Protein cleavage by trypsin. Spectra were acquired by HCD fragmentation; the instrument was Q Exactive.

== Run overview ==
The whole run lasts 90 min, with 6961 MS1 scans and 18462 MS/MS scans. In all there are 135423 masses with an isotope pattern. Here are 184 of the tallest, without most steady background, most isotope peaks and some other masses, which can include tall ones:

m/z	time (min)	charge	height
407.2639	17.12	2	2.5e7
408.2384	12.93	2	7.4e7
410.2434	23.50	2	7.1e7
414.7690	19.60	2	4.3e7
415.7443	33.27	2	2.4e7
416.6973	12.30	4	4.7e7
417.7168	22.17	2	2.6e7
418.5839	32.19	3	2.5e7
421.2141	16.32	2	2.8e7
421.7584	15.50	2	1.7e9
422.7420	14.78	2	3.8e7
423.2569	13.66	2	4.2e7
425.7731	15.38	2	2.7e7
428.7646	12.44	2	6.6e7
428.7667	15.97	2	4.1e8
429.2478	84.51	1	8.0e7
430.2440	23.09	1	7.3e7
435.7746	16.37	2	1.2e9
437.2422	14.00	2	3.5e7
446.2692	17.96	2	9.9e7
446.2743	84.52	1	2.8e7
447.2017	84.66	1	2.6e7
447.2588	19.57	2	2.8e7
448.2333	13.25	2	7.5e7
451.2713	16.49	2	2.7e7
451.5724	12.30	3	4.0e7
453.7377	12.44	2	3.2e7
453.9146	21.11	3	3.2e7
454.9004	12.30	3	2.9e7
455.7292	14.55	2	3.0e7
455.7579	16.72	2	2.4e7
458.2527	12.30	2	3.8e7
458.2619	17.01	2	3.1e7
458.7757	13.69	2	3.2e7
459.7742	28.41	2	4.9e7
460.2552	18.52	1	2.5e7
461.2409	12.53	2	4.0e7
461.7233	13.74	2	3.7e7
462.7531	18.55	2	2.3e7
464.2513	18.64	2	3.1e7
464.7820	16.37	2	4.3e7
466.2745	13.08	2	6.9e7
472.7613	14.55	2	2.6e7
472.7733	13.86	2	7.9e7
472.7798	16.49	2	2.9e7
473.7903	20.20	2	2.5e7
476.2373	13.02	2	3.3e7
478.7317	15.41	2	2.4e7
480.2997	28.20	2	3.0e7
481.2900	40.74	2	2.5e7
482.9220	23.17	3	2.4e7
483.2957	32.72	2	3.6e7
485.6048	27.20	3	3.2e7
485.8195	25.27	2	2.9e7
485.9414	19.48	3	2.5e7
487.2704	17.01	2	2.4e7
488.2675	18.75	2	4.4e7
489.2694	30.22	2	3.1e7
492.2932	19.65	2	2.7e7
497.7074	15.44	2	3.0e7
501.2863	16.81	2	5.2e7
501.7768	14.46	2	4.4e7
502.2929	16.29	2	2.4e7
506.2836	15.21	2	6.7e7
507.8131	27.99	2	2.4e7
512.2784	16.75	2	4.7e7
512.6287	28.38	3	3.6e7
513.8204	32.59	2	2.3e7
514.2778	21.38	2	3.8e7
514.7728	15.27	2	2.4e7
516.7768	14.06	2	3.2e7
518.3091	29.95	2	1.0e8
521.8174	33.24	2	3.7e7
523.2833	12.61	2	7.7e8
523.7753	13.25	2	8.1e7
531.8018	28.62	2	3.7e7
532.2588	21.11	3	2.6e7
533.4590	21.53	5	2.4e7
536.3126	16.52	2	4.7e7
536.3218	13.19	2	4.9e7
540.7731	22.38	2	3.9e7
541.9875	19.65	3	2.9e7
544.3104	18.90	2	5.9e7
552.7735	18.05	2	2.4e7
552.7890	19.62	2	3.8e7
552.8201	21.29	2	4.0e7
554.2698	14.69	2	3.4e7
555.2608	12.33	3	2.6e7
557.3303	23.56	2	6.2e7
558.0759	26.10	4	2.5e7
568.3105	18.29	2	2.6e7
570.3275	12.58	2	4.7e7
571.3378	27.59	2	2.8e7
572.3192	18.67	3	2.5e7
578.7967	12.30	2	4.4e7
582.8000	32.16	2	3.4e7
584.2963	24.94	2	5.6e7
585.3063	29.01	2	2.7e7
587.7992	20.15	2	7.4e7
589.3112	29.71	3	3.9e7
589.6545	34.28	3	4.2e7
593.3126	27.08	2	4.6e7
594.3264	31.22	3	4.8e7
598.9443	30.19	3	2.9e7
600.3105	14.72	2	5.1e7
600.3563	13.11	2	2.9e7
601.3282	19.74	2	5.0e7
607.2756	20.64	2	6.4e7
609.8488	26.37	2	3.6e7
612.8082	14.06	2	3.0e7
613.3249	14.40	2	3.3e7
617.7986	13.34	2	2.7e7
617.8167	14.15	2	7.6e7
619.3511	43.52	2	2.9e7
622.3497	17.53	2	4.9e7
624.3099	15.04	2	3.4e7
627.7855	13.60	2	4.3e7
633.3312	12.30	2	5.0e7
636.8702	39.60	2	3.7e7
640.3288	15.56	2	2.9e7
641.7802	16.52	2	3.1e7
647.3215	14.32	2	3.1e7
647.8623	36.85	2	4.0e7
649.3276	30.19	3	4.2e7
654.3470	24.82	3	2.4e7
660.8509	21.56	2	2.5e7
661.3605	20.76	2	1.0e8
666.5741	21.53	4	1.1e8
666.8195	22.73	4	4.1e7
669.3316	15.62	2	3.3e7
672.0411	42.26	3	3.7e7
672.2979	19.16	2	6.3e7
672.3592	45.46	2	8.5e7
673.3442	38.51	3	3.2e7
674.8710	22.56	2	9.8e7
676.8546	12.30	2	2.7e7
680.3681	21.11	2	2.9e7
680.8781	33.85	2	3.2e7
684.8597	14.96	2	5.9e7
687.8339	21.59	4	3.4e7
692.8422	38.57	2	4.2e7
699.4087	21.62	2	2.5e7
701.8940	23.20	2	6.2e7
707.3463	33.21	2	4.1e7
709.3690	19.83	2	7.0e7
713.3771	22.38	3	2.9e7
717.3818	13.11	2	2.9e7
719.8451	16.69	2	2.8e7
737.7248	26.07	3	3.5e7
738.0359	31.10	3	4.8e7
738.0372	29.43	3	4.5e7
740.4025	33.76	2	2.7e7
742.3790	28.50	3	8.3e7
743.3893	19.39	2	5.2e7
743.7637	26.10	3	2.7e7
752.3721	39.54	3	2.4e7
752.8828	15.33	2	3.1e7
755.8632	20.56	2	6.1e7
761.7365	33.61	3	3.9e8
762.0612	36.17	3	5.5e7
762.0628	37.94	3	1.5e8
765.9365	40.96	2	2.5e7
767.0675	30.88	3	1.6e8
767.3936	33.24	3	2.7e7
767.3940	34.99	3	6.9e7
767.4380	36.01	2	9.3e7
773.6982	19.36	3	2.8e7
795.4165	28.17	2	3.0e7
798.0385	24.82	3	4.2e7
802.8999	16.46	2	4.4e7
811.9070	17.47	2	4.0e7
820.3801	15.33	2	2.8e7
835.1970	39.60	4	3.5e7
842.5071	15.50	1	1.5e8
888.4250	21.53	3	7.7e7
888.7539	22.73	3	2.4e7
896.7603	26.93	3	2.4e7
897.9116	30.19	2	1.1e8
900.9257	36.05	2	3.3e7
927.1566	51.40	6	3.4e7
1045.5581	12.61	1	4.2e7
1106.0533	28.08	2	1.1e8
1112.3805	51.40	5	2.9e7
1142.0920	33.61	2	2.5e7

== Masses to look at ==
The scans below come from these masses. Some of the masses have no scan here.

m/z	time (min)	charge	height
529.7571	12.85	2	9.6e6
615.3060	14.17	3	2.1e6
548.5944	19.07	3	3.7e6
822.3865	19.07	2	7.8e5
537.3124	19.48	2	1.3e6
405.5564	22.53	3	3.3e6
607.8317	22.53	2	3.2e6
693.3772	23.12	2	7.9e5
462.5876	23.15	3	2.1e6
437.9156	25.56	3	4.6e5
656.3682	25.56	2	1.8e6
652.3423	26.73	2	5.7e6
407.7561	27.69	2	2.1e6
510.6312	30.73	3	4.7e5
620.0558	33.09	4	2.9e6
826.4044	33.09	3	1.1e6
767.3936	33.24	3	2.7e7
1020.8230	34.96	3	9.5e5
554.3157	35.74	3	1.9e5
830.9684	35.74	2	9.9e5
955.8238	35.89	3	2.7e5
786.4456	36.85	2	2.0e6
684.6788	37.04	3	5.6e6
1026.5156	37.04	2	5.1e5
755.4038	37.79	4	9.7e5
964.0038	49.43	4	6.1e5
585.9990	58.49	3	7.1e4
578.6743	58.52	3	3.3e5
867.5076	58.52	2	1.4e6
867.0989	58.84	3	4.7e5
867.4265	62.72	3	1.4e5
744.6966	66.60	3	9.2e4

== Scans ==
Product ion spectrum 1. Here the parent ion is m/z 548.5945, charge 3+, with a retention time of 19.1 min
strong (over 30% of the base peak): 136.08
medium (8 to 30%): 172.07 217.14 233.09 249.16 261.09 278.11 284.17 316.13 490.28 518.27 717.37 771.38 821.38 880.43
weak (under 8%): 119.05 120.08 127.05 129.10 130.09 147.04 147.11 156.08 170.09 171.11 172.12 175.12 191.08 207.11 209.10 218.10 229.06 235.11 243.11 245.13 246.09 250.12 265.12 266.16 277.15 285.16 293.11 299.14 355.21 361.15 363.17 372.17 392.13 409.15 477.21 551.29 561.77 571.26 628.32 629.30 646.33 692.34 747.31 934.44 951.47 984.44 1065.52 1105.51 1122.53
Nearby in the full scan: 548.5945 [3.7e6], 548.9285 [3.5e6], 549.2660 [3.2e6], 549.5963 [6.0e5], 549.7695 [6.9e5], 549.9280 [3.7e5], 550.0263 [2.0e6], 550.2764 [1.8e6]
Assignment: YNMIGNAYAQYAHK
Confidence in the match: firm, 99%
Fragment ions:
  129.10 y1-H2O
  130.09 y1-NH3
  136.08 imm(Y)
  147.11 y1
  171.11 IG internal
  172.07 GN internal
  207.11 AY-CO internal
  209.10 AH internal
  217.14 MI-CO internal
  218.10 NM-CO internal
  235.11 AY internal
  243.11 GNA internal
  245.13 MI internal
  246.09 NM internal
  250.12 a2
  261.09 b2-NH3
  266.16 y2-H2O
  278.11 b2
  284.17 y2
  285.16 IGN internal
  355.21 y3
  363.17 YAQ internal
  372.17 YAH internal
  392.13 b3-NH3
  409.15 b3
  518.27 y4
  561.77 y10++
  629.30 y5-NH3
  646.33 y5
  717.37 y6
  747.31 b7-NH3
  880.43 y7
  934.44 y8-NH3
  951.47 y8
  1065.52 y9
  1105.51 y10-NH3
  1122.53 y10

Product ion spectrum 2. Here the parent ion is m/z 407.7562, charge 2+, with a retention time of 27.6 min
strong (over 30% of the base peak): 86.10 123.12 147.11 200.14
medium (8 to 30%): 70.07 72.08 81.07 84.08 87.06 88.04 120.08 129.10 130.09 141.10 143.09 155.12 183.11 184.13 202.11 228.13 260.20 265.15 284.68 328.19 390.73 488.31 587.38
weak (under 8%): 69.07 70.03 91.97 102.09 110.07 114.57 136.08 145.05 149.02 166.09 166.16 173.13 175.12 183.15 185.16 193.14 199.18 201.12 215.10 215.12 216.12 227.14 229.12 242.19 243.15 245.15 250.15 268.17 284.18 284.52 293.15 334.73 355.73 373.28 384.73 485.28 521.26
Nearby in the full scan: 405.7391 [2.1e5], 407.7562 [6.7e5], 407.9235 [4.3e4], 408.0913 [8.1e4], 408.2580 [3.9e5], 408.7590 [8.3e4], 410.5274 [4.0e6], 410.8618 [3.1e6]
Assignment: NLVDILK
Confidence in the match: good, 95%
Fragment ions:
  72.08 imm(V)
  84.08 imm(K-NH3)
  86.10 imm(L/I)
  87.06 a1
  88.04 imm(D)
  129.10 y1-H2O
  130.09 y1-NH3
  147.11 y1
  200.14 a2
  201.12 DI-CO internal
  215.10 VD internal
  228.13 b2
  229.12 DI internal
  242.19 y2-H2O
  260.20 y2
  328.19 LVD internal
  373.28 y3
  488.31 y4
  587.38 y5

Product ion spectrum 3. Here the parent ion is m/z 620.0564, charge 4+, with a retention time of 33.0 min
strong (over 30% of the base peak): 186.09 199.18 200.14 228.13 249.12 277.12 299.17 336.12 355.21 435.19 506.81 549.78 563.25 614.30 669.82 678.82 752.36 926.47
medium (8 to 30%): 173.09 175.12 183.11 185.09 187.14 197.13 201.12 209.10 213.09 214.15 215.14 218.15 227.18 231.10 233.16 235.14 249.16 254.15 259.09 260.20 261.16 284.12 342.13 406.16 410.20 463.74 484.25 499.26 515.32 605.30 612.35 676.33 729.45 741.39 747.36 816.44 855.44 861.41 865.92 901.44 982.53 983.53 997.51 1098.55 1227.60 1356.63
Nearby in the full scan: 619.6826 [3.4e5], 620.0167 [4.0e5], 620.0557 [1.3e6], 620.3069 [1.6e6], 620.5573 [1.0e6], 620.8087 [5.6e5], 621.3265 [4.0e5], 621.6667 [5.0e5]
Assignment: DGYVQIANIFEETAANEKEHAK
Confidence in the match: firm, 99%
Fragment ions:
  173.09 TA internal
  186.09 AN internal
  200.14 y2-H2O
  201.12 y2-NH3
  209.10 HA internal
  213.09 ET-H2O internal
  218.15 y2
  228.13 VQ internal
  231.10 ET internal
  233.16 IF-CO internal
  249.12 FE-CO internal
  259.09 EE internal
  261.16 IF internal
  277.12 FE internal
  299.17 IAN internal
  336.12 b3
  355.21 y3
  406.16 FEE internal
  435.19 b4
  463.74 y8++
  484.25 y4
  499.26 y9++
  549.78 y10++
  563.25 b5
  605.30 y11-H2O++
  612.35 y5
  614.30 y11++
  669.82 y12-H2O++
  676.33 b6
  678.82 y12++
  741.39 y6
  747.36 b7
  752.36 y13++
  855.44 y7
  861.41 b8
  865.92 y15++
  901.44 y16++
  926.47 y8
  997.51 y9
  1098.55 y10
  1227.60 y11
  1356.63 y12

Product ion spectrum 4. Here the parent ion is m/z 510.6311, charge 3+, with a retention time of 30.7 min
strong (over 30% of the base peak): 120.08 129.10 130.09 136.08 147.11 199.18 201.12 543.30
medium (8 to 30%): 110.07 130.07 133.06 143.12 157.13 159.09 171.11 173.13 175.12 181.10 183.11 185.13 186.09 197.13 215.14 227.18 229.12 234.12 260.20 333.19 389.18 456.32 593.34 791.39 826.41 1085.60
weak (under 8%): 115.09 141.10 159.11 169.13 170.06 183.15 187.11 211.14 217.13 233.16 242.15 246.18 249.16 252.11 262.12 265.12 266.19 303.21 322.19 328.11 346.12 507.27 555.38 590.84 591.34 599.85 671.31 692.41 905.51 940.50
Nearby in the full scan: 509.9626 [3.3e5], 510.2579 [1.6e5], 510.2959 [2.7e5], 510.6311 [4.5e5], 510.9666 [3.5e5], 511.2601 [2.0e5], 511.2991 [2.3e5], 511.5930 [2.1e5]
Assignment: unassigned

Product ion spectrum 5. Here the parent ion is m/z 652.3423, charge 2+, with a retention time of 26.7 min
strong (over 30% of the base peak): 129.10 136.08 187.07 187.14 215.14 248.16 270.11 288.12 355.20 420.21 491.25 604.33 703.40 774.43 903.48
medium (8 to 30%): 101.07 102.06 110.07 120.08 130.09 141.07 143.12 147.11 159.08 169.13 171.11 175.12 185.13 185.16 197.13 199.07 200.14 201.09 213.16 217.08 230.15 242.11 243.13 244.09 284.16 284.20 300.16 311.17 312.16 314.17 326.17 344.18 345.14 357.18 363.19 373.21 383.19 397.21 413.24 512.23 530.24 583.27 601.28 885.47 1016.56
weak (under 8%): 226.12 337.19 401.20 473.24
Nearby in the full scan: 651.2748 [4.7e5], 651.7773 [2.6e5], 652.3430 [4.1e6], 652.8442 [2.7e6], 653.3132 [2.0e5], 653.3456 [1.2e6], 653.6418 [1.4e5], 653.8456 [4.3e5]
Assignment: IGTEAIDDIQTK
Confidence in the match: fair, 80%
Other candidates: something else, speculative, 20%
Fragment ions:
  101.07 imm(Q)
  102.06 imm(E)
  129.10 y1-H2O
  130.09 y1-NH3
  143.12 a2
  147.11 y1
  171.11 b2
  230.15 y2-H2O
  248.16 y2
  270.11 GTE-H2O internal
  288.12 GTE internal
  300.16 AID internal
  314.17 EAI internal
  357.18 DIQ internal
  373.21 a4
  383.19 b4-H2O
  401.20 b4
  604.33 y5
  885.47 y8-H2O
  903.48 y8

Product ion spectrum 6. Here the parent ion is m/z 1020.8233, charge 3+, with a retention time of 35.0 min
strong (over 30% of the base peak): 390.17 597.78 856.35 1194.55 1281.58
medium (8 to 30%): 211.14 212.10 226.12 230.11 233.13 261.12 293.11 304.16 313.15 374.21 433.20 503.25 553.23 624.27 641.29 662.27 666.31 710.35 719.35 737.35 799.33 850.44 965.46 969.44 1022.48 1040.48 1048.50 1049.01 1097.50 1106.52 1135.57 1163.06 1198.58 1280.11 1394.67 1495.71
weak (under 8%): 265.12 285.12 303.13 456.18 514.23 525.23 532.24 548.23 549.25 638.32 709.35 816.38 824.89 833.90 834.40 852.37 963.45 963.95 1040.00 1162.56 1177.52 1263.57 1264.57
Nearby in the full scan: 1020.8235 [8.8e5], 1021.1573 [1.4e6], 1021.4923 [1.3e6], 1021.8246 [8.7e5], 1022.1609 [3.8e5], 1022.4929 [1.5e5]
Assignment: LPYEYALDGISNTQTISPGALGHNDEER
Confidence in the match: firm, 98%
Fragment ions:
  211.14 b2
  212.10 TQ-H2O internal
  226.12 PGA internal
  230.11 TQ internal
  233.13 PY-CO internal
  261.12 PY internal
  265.12 YE-CO internal
  285.12 SNT-H2O internal
  293.11 YE internal
  303.13 SNT internal
  304.16 y2
  313.15 SPGA internal
  374.21 b3
  390.17 PYE internal
  433.20 y3
  456.18 YEY internal
  503.25 b4
  548.23 y4
  549.25 y10++
  553.23 PYEY internal
  597.78 y11++
  624.27 PYEYA internal
  638.32 a5
  641.29 y12++
  662.27 y5
  666.31 b5
  709.35 a6
  737.35 b6
  799.33 y6
  850.44 b7
  856.35 y7
  963.45 y18++
  963.95 y18++ iso1
  965.46 b8
  969.44 y8
  1022.48 b9
  1040.00 y20-NH3++
  1040.48 y9
  1048.50 y20++
  1049.01 y20++ iso1
  1097.50 y10
  1135.57 b10
  1162.56 y22++
  1163.06 y22++ iso1
  1177.52 y11-NH3
  1194.55 y11
  1263.57 y12-H2O
  1264.57 y12-NH3
  1281.58 y12
  1394.67 y13
  1495.71 y14

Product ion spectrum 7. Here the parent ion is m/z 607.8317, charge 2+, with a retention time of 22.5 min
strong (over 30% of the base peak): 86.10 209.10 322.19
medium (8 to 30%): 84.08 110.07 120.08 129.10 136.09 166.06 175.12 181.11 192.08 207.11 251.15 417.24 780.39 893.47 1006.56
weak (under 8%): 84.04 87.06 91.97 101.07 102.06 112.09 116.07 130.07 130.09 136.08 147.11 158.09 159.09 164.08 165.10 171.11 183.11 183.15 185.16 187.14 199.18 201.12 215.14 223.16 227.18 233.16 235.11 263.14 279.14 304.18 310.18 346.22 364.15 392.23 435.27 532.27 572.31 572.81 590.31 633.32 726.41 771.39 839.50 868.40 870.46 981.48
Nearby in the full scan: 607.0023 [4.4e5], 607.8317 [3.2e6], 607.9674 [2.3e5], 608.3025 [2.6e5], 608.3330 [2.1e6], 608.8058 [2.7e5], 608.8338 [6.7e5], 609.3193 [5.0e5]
Assignment: AHLLFTDLER
Confidence in the match: firm, 99%
Fragment ions:
  84.04 imm(E-H2O)
  86.10 imm(L/I)
  102.06 imm(E)
  110.07 imm(H)
  112.09 imm(R-NH3)
  120.08 imm(F)
  158.09 y1-NH3
  175.12 y1
  181.11 a2
  199.18 LL-CO internal
  209.10 b2
  223.16 HL-CO internal
  227.18 LL internal
  251.15 HL internal
  304.18 b3-H2O
  322.19 b3
  364.15 FTD internal
  417.24 y3
  435.27 b4
  532.27 y4
  572.31 y9++
  572.81 y9++ iso1
  633.32 y5
  780.39 y6
  893.47 y7
  1006.56 y8

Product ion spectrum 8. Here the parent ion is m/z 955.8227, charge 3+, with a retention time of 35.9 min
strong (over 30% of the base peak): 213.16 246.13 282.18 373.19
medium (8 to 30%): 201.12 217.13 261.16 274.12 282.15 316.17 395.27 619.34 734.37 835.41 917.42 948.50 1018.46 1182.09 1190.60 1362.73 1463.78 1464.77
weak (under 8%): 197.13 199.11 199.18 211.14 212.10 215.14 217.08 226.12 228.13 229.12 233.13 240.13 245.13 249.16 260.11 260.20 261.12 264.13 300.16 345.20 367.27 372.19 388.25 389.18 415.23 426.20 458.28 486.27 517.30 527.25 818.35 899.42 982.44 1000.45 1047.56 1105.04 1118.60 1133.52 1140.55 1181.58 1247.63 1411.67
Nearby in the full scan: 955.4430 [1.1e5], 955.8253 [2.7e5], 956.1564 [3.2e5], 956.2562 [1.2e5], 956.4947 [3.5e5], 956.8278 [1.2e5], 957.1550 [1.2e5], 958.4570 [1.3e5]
Assignment: LVC(cam)IPTTSGTGSEVTPFAVITDTKENK
Confidence in the match: good, 90%
Fragment ions:
  197.13 IT-H2O internal
  199.11 PT internal
  201.12 VT internal
  211.14 IP internal
  213.16 b2
  215.14 IT internal
  217.08 SE internal
  217.13 PF-CO internal
  229.12 EV internal
  245.13 PF internal
  246.13 C(cam)I-CO internal
  260.11 VC(cam) internal
  261.16 y2
  274.12 C(cam)I internal
  282.15 PTT-H2O internal
  300.16 PTT internal
  316.17 PFA internal
  345.20 a3
  372.19 y3-H2O
  373.19 b3
  415.23 PFAV internal
  458.28 a4
  486.27 b4
  619.34 y5
  734.37 y6
  835.41 y7
  948.50 y8
  1047.56 y9
  1118.60 y10
  1181.58 y23-H2O++
  1182.09 y23-NH3++
  1190.60 y23++
  1362.73 y12
  1463.78 y13
  1464.77 y13 iso1

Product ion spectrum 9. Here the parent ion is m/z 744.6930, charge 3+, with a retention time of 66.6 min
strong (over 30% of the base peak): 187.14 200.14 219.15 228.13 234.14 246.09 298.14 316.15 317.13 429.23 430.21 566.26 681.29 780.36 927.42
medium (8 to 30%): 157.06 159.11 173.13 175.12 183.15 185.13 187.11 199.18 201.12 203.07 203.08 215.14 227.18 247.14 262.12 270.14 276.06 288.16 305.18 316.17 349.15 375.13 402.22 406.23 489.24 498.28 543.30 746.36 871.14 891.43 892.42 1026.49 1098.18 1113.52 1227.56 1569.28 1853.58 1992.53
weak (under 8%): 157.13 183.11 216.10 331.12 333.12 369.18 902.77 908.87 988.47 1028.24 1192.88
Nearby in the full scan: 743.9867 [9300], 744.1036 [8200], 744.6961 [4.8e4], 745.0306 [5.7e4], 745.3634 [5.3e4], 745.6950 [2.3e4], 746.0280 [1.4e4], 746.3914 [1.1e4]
Assignment: DSILAMNIFNSVFVDC(cam)TASK
Confidence in the match: firm, 99%
Fragment ions:
  157.13 LA-CO internal
  159.11 SV-CO internal
  173.13 SI-CO internal
  183.11 SI-H2O internal
  185.13 LA internal
  187.11 SV internal
  199.18 IL-CO internal
  200.14 NI-CO internal
  201.12 SI internal
  203.07 b2
  203.08 AM internal
  219.15 VF-CO internal
  227.18 IL internal
  228.13 NI internal
  234.14 y2
  246.09 MN internal
  247.14 VF internal
  262.12 FN internal
  276.06 DC(cam) internal
  288.16 a3
  298.14 b3-H2O
  305.18 y3
  316.15 b3
  316.17 LAM internal
  317.13 AMN internal
  333.12 C(cam)TA internal
  349.15 FNS internal
  375.13 VDC(cam) internal
  406.23 y4
  429.23 b4
  430.21 LAMN internal
  489.24 NIFN internal
  566.26 y5
  681.29 y6
  780.36 y7
  927.42 y8
  1026.49 y9
  1113.52 y10
  1227.56 y11

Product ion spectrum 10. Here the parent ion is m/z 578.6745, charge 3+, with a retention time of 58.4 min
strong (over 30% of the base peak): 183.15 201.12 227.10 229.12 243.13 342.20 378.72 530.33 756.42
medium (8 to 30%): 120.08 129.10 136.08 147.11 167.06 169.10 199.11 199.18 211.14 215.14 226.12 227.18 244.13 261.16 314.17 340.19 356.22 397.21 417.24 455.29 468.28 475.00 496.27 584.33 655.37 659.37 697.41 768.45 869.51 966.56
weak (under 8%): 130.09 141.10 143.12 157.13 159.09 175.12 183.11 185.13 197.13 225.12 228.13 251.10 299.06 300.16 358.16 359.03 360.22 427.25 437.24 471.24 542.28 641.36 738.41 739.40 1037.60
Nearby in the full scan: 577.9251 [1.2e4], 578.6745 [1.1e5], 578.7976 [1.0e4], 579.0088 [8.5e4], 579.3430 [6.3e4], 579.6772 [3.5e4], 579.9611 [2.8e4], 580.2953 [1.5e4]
Assignment: DLLIEIAPIPEIGVNK
Confidence in the match: tentative, 50%
Other candidates: DLLIEIAPLPEIGVNK, tentative, 50%
These differ only by I and L, which have the same mass.
Fragment ions, taking the likeliest candidate:
  129.10 y1-H2O
  130.09 y1-NH3
  141.10 AP-CO internal
  147.11 y1
  157.13 IA-CO internal
  169.10 AP internal
  183.15 PI-CO internal
  185.13 IA internal
  199.11 PE-CO internal
  199.18 LL-CO internal
  201.12 a2
  211.14 PI internal
  215.14 IE-CO internal
  225.12 IE-H2O internal
  227.10 PE internal
  227.18 LL internal
  229.12 b2
  243.13 IE internal
  244.13 y2-NH3
  261.16 y2
  300.16 EIG internal
  314.17 EIA internal
  340.19 IPE internal
  342.20 b3
  356.22 LIE internal
  360.22 y3
  378.72 y7++
  397.21 PEIG internal
  417.24 y4
  427.25 IEIA internal
  437.24 PIPE internal
  455.29 b4
  496.27 PEIGV internal
  530.33 y5
  584.33 b5
  641.36 y6-H2O
  659.37 y6
  697.41 b6
  738.41 y7-H2O
  739.40 y7-NH3
  756.42 y7
  768.45 b7
  869.51 y8
  966.56 y9
  1037.60 y10

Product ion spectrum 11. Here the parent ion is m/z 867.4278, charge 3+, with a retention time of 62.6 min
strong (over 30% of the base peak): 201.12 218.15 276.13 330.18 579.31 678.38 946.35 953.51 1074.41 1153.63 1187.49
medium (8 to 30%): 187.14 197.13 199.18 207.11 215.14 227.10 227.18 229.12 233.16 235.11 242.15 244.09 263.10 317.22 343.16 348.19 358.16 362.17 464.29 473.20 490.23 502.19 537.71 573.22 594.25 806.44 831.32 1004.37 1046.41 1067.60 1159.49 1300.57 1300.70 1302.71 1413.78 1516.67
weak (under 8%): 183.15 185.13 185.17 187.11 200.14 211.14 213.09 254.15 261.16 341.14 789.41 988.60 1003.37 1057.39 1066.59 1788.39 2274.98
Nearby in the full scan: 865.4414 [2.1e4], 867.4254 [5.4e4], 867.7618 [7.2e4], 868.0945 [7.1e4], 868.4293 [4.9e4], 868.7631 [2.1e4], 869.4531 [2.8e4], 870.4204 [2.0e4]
Assignment: ARDDDSGNN(deam)GAILFSIFQVDFVAK
Confidence in the match: firm, 98%
Fragment ions:
  185.13 AI internal
  199.18 IL-CO internal
  200.14 y2-H2O
  201.12 y2-NH3
  207.11 FS-CO internal
  218.15 y2
  227.18 IL internal
  233.16 LF-CO internal
  235.11 FS internal
  242.15 GAI internal
  244.09 N(deam)GA internal
  261.16 LF internal
  263.10 DF internal
  276.13 FQ internal
  317.22 y3
  330.18 LFS-H2O internal
  343.16 QVD internal
  348.19 LFS internal
  362.17 VDF internal
  464.29 y4
  490.23 FQVD internal
  502.19 b10++
  537.71 b11++
  573.22 b5
  579.31 y5
  594.25 b12++
  678.38 y6
  789.41 y7-NH3
  806.44 y7
  831.32 b8
  946.35 b9
  953.51 y8
  1003.37 b10
  1004.37 b10 iso1
  1046.41 a11
  1057.39 b11-NH3
  1066.59 y9
  1067.60 y9 iso1
  1074.41 b11
  1153.63 y10
  1159.49 a12
  1187.49 b12
  1300.57 b13
  1300.70 y11
  1413.78 y12
  1516.67 b15-H2O

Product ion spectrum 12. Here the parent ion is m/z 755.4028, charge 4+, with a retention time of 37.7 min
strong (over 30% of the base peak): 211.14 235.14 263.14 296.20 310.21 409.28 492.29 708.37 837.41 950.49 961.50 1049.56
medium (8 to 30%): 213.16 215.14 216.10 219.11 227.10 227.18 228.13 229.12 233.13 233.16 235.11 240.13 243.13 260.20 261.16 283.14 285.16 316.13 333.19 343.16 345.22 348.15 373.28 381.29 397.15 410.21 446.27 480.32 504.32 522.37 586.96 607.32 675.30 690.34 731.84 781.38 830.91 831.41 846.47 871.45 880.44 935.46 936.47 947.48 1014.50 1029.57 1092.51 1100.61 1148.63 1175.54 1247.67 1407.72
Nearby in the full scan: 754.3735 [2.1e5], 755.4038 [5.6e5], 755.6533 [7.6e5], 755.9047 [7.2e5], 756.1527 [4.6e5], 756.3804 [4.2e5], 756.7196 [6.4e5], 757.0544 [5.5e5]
Assignment: LPVVLANGQVHAFQHGSDVVIETDFGLR
Confidence in the match: firm, 99%
Fragment ions:
  211.14 b2
  213.16 VL internal
  215.14 IE-CO internal
  219.11 AF internal
  228.13 QV internal
  243.13 IE internal
  285.16 GQV internal
  296.20 PVV internal
  310.21 b3
  345.22 y3
  381.29 a4
  397.15 HGSD internal
  409.28 b4
  410.21 y7-H2O++
  480.32 PVVLA internal
  492.29 y4
  522.37 b5
  607.32 y5
  708.37 y6
  837.41 y7
  950.49 y8
  1014.50 y18++
  1049.56 y9
  1148.63 y10
  1407.72 y13

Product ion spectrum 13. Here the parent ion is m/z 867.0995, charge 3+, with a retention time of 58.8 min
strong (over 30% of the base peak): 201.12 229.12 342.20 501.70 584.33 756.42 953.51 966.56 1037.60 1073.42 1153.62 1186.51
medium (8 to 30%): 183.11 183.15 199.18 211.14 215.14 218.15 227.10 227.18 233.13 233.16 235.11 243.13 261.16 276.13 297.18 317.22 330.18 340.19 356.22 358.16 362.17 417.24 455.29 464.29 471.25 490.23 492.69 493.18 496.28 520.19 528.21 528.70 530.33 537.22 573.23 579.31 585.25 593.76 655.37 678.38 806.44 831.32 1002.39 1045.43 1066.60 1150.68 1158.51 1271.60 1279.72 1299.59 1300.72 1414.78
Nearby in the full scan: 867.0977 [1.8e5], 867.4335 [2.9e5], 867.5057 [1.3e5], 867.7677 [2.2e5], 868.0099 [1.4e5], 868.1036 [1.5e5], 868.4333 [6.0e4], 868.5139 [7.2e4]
Relative to scan 11, the neutral mass is about 0.98 Da lighter. Shared peaks include scan 11's y3, y4, y5, y6, y7, y8, y9 and y10. Moved by the same mass, divided by the ion's charge: scan 11's b10 to 1002.39, b10++ to 501.70, b11 to 1073.42, b11++ to 537.22, b12 to 1186.51.
Assignment: ARDDDSGNNGAILFSIFQVDFVAK
Confidence in the match: firm, 99%
Fragment ions:
  199.18 IL-CO internal
  201.12 y2-NH3
  218.15 y2
  227.18 IL internal
  235.11 FS internal
  276.13 FQ internal
  317.22 y3
  362.17 VDF internal
  464.29 y4
  490.23 FQVD internal
  492.69 b10-H2O++
  493.18 b10-NH3++
  501.70 b10++
  528.21 b11-H2O++
  528.70 b11-NH3++
  537.22 b11++
  573.23 b5
  579.31 y5
  593.76 b12++
  678.38 y6
  806.44 y7
  831.32 b8
  953.51 y8
  1002.39 b10
  1045.43 a11
  1066.60 y9
  1073.42 b11
  1153.62 y10
  1158.51 a12
  1186.51 b12
  1271.60 a13
  1299.59 b13
Probably mixed in: DLLIEIAPIPEIGVNK (2+, m/z 867.51): b2 229.12, y2 261.16, b3 342.20, y4 417.24, b4 455.29, y5 530.33, b5 584.33, y7 756.42, y9 966.56, y10 1037.60, y11 1150.68, y12 1279.72

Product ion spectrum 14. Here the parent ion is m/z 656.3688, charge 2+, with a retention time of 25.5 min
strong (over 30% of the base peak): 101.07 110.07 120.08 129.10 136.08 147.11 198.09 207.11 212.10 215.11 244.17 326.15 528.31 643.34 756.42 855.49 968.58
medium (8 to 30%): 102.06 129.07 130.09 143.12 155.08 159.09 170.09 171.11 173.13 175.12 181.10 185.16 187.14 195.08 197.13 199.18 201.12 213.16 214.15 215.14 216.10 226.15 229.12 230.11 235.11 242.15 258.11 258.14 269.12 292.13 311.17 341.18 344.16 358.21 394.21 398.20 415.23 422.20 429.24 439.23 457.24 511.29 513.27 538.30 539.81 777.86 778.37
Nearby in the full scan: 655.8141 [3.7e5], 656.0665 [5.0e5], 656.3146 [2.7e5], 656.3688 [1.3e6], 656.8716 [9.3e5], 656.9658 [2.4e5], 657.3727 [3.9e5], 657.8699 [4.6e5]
Assignment: GGTQLVLDLGNPK
Confidence in the match: firm, 99%
Fragment ions:
  101.07 imm(Q)
  129.10 y1-H2O
  130.09 y1-NH3
  143.12 LG-CO internal
  147.11 y1
  171.11 LG internal
  185.16 LV-CO internal
  198.09 b3-H2O
  201.12 LD-CO internal
  212.10 NP internal
  213.16 LV internal
  214.15 QL-CO internal
  216.10 b3
  226.15 y2-H2O
  229.12 LD internal
  230.11 TQ internal
  242.15 QL internal
  244.17 y2
  269.12 GNP internal
  326.15 b4-H2O
  341.18 y3-NH3
  344.16 b4
  358.21 y3
  398.20 y4-NH3
  415.23 y4
  429.24 a5
  439.23 b5-H2O
  457.24 b5
  511.29 y5-NH3
  528.31 y5
  538.30 b6-H2O
  539.81 y10-H2O++
  643.34 y6
  756.42 y7
  855.49 y8
  968.58 y9

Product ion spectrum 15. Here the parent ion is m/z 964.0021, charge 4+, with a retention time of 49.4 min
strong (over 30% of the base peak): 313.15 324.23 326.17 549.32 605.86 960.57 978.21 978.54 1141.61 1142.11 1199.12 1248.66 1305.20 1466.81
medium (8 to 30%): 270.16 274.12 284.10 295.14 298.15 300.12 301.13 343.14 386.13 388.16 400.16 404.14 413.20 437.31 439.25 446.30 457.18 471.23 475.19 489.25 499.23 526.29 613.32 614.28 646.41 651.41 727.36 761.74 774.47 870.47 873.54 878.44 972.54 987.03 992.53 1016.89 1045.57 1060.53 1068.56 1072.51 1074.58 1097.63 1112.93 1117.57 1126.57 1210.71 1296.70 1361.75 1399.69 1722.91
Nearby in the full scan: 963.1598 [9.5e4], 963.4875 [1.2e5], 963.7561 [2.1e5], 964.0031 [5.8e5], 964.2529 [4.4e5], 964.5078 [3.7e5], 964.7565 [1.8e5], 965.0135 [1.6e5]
Assignment: GVSSWNSSDPLILVDGIERPMSSVDIHSVQSISVLK picked at isotope +1
Confidence in the match: fair, 70%
Other candidates: GVSSWN(deam)SSDPLILVDGIERPMSSVDIHSVQSISVLK, speculative, 20%
The 1 Da shift has two readings: isotope or deamidation.
Fragment ions, taking the likeliest candidate:
  274.12 SW internal
  300.12 SDP internal
  301.13 WN internal
  313.15 b4-H2O
  324.23 PLI internal
  326.17 DPL internal
  388.16 SWN internal
  404.14 NSSD internal
  413.20 SDPL internal
  437.31 PLIL internal
  439.25 DPLI internal
  446.30 y4
  475.19 SSWN internal
  499.23 b5-H2O
  549.32 y10++
  605.86 y11++
  646.41 y6
  651.41 PLILVD internal
  774.47 y7
  870.47 y24+++
  873.54 y8
  960.57 y9
  978.21 y27+++
  978.54 y27+++ iso1
  1045.57 y29+++
  1074.58 y30+++
  1097.63 y10
  1141.61 y21++
  1142.11 y21++ iso1
  1199.12 y22++
  1210.71 y11
  1248.66 y23++
  1296.70 y24-NH3++
  1305.20 y24++
  1361.75 y25++
  1466.81 y27++

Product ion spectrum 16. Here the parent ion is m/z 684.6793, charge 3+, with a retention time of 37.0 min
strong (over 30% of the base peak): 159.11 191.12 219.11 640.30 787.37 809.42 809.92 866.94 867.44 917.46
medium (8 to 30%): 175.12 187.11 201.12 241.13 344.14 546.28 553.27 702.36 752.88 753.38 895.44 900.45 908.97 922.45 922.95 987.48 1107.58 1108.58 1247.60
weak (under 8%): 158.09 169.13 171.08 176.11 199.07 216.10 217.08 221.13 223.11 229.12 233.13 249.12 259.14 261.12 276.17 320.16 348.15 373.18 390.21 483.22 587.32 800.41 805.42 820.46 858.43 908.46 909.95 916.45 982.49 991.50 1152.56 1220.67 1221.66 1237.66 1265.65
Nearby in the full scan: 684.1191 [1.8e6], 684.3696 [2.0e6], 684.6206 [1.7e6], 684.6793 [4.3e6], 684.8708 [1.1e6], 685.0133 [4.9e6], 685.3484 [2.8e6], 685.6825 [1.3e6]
Assignment: AFTDLTRPYSLFSYNTR
Confidence in the match: firm, 99%
Fragment ions:
  158.09 y1-NH3
  175.12 y1
  191.12 a2
  199.07 TD-H2O internal
  201.12 SL internal
  216.10 NT internal
  217.08 TD internal
  219.11 b2
  221.13 FT-CO internal
  229.12 DL internal
  233.13 PY-CO internal
  249.12 FT internal
  259.14 y2-NH3
  261.12 PY internal
  276.17 y2
  320.16 b3
  348.15 PYS internal
  373.18 y3-NH3
  390.21 y3
  553.27 y4
  640.30 y5
  702.36 y11++
  752.88 y12++
  753.38 y12++ iso1
  787.37 y6
  800.41 y13-H2O++
  805.42 b7
  809.42 y13++
  809.92 y13++ iso1
  858.43 y14-NH3++
  866.94 y14++
  867.44 y14++ iso1
  900.45 y7
  908.46 y15-H2O++
  917.46 y15++
  982.49 y16-NH3++
  987.48 y8
  1152.56 b10
  1237.66 a11
  1247.60 y10
  1265.65 b11

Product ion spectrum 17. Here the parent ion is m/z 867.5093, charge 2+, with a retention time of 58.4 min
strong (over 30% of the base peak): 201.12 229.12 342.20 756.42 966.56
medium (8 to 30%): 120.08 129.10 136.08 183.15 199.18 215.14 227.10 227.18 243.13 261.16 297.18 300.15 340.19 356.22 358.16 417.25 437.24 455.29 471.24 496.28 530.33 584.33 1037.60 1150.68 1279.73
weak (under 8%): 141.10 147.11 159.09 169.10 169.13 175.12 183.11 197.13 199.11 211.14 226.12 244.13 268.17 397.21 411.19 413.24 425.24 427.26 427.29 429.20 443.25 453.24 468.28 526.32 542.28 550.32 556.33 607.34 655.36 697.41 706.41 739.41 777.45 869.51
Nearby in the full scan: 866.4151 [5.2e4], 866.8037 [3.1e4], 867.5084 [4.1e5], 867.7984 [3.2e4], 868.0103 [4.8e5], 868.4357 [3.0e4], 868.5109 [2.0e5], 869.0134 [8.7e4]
Assignment: DLLIEIAPIPEIGVNK
Confidence in the match: tentative, 50%
Other candidates: DLLIEIAPLPEIGVNK, tentative, 50%
These differ only by I and L, which have the same mass.
Fragment ions, taking the likeliest candidate:
  129.10 y1-H2O
  141.10 AP-CO internal
  147.11 y1
  169.10 AP internal
  183.15 PI-CO internal
  199.11 PE-CO internal
  199.18 LL-CO internal
  201.12 a2
  211.14 PI internal
  215.14 IE-CO internal
  227.10 PE internal
  227.18 LL internal
  229.12 b2
  243.13 IE internal
  244.13 y2-NH3
  261.16 y2
  300.15 EIG internal
  340.19 IPE internal
  342.20 b3
  356.22 LIE internal
  397.21 PEIG internal
  417.25 y4
  427.26 IEIA internal
  427.29 a4
  437.24 PIPE internal
  455.29 b4
  496.28 PEIGV internal
  530.33 y5
  550.32 PIPEI internal
  556.33 a5
  584.33 b5
  607.34 PIPEIG internal
  697.41 b6
  756.42 y7
  869.51 y8
  966.56 y9
  1037.60 y10
  1150.68 y11
  1279.73 y12

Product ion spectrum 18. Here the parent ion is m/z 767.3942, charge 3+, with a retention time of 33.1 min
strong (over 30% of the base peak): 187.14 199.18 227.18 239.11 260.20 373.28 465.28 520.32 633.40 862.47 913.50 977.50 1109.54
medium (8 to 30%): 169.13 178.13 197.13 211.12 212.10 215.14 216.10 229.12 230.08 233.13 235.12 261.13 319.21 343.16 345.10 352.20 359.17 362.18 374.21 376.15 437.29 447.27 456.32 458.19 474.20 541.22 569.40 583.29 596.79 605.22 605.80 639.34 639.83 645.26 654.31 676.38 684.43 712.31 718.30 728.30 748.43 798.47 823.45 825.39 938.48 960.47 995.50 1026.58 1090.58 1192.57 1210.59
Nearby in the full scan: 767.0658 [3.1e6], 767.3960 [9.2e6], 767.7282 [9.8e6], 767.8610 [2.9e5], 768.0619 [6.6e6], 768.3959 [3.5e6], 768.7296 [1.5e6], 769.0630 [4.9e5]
Assignment: none found

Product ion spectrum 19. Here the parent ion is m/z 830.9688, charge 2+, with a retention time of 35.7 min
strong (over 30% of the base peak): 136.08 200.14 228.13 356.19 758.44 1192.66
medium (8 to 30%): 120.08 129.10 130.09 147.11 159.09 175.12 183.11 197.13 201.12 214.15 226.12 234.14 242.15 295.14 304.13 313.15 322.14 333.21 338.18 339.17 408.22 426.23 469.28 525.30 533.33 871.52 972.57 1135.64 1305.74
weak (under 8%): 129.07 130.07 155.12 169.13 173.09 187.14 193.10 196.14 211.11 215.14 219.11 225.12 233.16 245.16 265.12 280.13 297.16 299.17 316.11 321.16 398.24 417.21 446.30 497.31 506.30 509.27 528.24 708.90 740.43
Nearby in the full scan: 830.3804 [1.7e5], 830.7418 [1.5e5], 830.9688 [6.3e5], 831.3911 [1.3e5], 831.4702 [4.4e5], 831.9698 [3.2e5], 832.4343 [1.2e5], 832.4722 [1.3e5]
Assignment: NLQIGYTLPQSLVSK
Confidence in the match: firm, 99%
Fragment ions:
  129.10 y1-H2O
  130.09 y1-NH3
  136.08 imm(Y)
  147.11 y1
  183.11 SL-H2O internal
  187.14 TL-CO internal
  197.13 TL-H2O internal
  200.14 a2
  201.12 SL internal
  211.11 b2-NH3
  214.15 LQ-CO internal
  215.14 TL internal
  226.12 PQ internal
  228.13 b2
  234.14 y2
  242.15 LQ internal
  265.12 YT internal
  295.14 PQS-H2O internal
  299.17 QIG internal
  304.13 GYT-H2O internal
  313.15 PQS internal
  322.14 GYT internal
  333.21 y3
  338.18 b3-H2O
  339.17 b3-NH3
  356.19 b3
  426.23 LPQS internal
  446.30 y4
  469.28 b4
  509.27 b5-NH3
  525.30 PQSLV internal
  533.33 y5
  740.43 y7-H2O
  758.44 y7
  871.52 y8
  972.57 y9
  1135.64 y10
  1192.66 y11
  1305.74 y12

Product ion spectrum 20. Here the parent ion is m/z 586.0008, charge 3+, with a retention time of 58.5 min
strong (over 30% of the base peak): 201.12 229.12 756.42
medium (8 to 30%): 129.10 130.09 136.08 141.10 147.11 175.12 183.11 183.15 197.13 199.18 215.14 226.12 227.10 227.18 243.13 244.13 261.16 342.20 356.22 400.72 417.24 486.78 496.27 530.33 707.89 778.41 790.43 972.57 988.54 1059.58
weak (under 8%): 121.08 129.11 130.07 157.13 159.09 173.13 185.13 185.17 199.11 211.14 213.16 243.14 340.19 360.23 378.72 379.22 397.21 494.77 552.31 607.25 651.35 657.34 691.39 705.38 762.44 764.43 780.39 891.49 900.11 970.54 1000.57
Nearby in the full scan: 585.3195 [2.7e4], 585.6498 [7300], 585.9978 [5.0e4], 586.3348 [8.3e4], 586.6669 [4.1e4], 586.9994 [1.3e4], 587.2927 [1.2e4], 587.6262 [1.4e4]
Assignment: unknown

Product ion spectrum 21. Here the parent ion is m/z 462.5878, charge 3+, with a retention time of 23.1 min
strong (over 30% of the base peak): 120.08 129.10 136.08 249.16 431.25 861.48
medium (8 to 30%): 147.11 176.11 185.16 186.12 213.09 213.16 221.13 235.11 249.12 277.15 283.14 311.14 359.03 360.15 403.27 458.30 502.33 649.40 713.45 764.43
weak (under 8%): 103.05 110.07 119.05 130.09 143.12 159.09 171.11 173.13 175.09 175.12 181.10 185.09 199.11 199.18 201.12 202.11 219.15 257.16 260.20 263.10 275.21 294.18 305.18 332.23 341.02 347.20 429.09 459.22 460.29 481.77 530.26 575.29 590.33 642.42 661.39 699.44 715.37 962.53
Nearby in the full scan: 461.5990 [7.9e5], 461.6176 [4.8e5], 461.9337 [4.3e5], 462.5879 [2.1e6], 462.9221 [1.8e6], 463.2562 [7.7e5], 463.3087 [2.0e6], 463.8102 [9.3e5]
Assignment: IYFTPDFVAGKK
Confidence in the match: firm, 99%
Fragment ions:
  120.08 imm(F)
  129.10 y1-H2O
  130.09 y1-NH3
  136.08 imm(Y)
  143.12 VA-CO internal
  147.11 y1
  171.11 VA internal
  181.10 TP-H2O internal
  185.09 PD-CO internal
  186.12 GK internal
  199.11 TP internal
  213.09 PD internal
  221.13 FT-CO internal
  235.11 DF-CO internal
  249.12 FT internal
  249.16 a2
  257.16 AGK internal
  263.10 DF internal
  275.21 y2
  277.15 b2
  283.14 YF-CO internal
  311.14 YF internal
  332.23 y3
  360.15 PDF internal
  403.27 y4
  431.25 y8++
  459.22 PDFV internal
  481.77 y9++
  502.33 y5
  530.26 PDFVA internal
  649.40 y6
  764.43 y7
  861.48 y8
  962.53 y9

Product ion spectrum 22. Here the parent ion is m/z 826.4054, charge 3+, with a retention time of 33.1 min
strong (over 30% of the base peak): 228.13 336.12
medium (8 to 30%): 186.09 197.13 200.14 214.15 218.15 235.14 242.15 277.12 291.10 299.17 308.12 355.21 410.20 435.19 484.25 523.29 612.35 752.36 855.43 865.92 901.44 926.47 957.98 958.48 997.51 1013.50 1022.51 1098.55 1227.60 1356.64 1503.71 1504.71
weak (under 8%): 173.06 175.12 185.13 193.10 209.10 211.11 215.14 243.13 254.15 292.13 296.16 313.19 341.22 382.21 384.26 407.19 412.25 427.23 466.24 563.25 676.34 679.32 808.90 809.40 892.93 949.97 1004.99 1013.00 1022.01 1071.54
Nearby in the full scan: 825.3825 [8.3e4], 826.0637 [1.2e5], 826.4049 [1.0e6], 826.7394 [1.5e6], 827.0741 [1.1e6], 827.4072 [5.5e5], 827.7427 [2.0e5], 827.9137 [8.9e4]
Same neutral mass as scan 3, in a different charge state and at about the same time. Shared peaks include that scan's y8, y9, y10, y11, y12, y13++, y15++ and y16++.
Assignment: DGYVQIANIFEETAANEKEHAK
Confidence in the match: firm, 99%
Fragment ions:
  173.06 b2
  185.13 IA internal
  186.09 AN internal
  200.14 y2-H2O
  209.10 HA internal
  214.15 QI-CO internal
  218.15 y2
  228.13 VQ internal
  242.15 QI internal
  277.12 FE internal
  299.17 IAN internal
  308.12 a3
  313.19 QIA internal
  336.12 b3
  341.22 VQI internal
  355.21 y3
  407.19 a4
  412.25 VQIA internal
  427.23 QIAN internal
  435.19 b4
  466.24 y4-H2O
  484.25 y4
  563.25 b5
  612.35 y5
  676.34 b6
  752.36 y13++
  808.90 y14++
  809.40 y14++ iso1
  855.43 y7
  865.92 y15++
  892.93 y16-NH3++
  901.44 y16++
  926.47 y8
  957.98 y17++
  958.48 y17++ iso1
  997.51 y9
  1013.00 y18-H2O++
  1013.50 y18-NH3++
  1022.01 y18++
  1022.51 y18++ iso1
  1071.54 y19++
  1098.55 y10
  1227.60 y11
  1356.64 y12
  1503.71 y13
  1504.71 y13 iso1

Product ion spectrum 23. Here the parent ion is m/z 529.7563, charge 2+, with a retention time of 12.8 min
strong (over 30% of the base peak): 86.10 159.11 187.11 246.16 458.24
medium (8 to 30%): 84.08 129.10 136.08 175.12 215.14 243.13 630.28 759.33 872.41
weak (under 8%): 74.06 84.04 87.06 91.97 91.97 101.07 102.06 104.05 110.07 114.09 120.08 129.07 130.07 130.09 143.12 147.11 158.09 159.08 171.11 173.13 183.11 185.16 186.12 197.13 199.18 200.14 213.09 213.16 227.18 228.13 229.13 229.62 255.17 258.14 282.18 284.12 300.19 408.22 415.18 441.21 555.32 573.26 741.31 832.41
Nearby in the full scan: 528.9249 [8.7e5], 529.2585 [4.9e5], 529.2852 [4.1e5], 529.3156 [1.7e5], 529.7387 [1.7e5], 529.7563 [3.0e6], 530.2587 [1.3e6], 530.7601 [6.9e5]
Assignment: SVLEGDPDAR
Confidence in the match: good, 90%
Fragment ions:
  84.04 imm(E-H2O)
  86.10 imm(L/I)
  102.06 imm(E)
  158.09 y1-NH3
  159.11 a2
  175.12 y1
  185.16 VL-CO internal
  187.11 b2
  213.09 DP internal
  213.16 VL internal
  215.14 LE-CO internal
  229.13 y2-NH3
  243.13 LE internal
  246.16 y2
  282.18 b3-H2O
  284.12 PDA internal
  300.19 b3
  415.18 LEGD internal
  441.21 y4-NH3
  458.24 y4
  573.26 y5
  630.28 y6
  741.31 y7-H2O
  759.33 y7
  872.41 y8

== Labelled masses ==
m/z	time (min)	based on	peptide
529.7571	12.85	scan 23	SVLEGDPDAR
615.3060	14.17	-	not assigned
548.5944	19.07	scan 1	YNMIGNAYAQYAHK
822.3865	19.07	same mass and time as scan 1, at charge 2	YNMIGNAYAQYAHK
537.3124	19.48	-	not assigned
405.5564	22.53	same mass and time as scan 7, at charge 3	AHLLFTDLER
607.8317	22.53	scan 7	AHLLFTDLER
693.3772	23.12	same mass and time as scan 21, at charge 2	IYFTPDFVAGKK
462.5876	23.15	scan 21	IYFTPDFVAGKK
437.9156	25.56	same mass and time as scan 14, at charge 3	GGTQLVLDLGNPK
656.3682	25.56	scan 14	GGTQLVLDLGNPK
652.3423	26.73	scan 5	IGTEAIDDIQTK (uncertain)
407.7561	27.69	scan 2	NLVDILK
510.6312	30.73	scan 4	not assigned
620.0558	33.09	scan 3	DGYVQIANIFEETAANEKEHAK
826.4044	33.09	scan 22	DGYVQIANIFEETAANEKEHAK
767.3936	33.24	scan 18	not assigned
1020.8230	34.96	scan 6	LPYEYALDGISNTQTISPGALGHNDEER
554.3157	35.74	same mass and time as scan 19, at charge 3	NLQIGYTLPQSLVSK
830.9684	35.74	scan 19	NLQIGYTLPQSLVSK
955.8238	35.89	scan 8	LVC(cam)IPTTSGTGSEVTPFAVITDTKENK
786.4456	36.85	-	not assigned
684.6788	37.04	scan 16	AFTDLTRPYSLFSYNTR
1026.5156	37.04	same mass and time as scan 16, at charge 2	AFTDLTRPYSLFSYNTR
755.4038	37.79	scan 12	LPVVLANGQVHAFQHGSDVVIETDFGLR
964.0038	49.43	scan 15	GVSSWNSSDPLILVDGIERPMSSVDIHSVQSISVLK picked at isotope +1 (uncertain)
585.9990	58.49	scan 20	not assigned
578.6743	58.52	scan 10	DLLIEIAPIPEIGVNK (I or L uncertain)
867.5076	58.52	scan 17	DLLIEIAPIPEIGVNK (I or L uncertain)
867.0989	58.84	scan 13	ARDDDSGNNGAILFSIFQVDFVAK
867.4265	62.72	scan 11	ARDDDSGNN(deam)GAILFSIFQVDFVAK
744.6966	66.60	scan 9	DSILAMNIFNSVFVDC(cam)TASK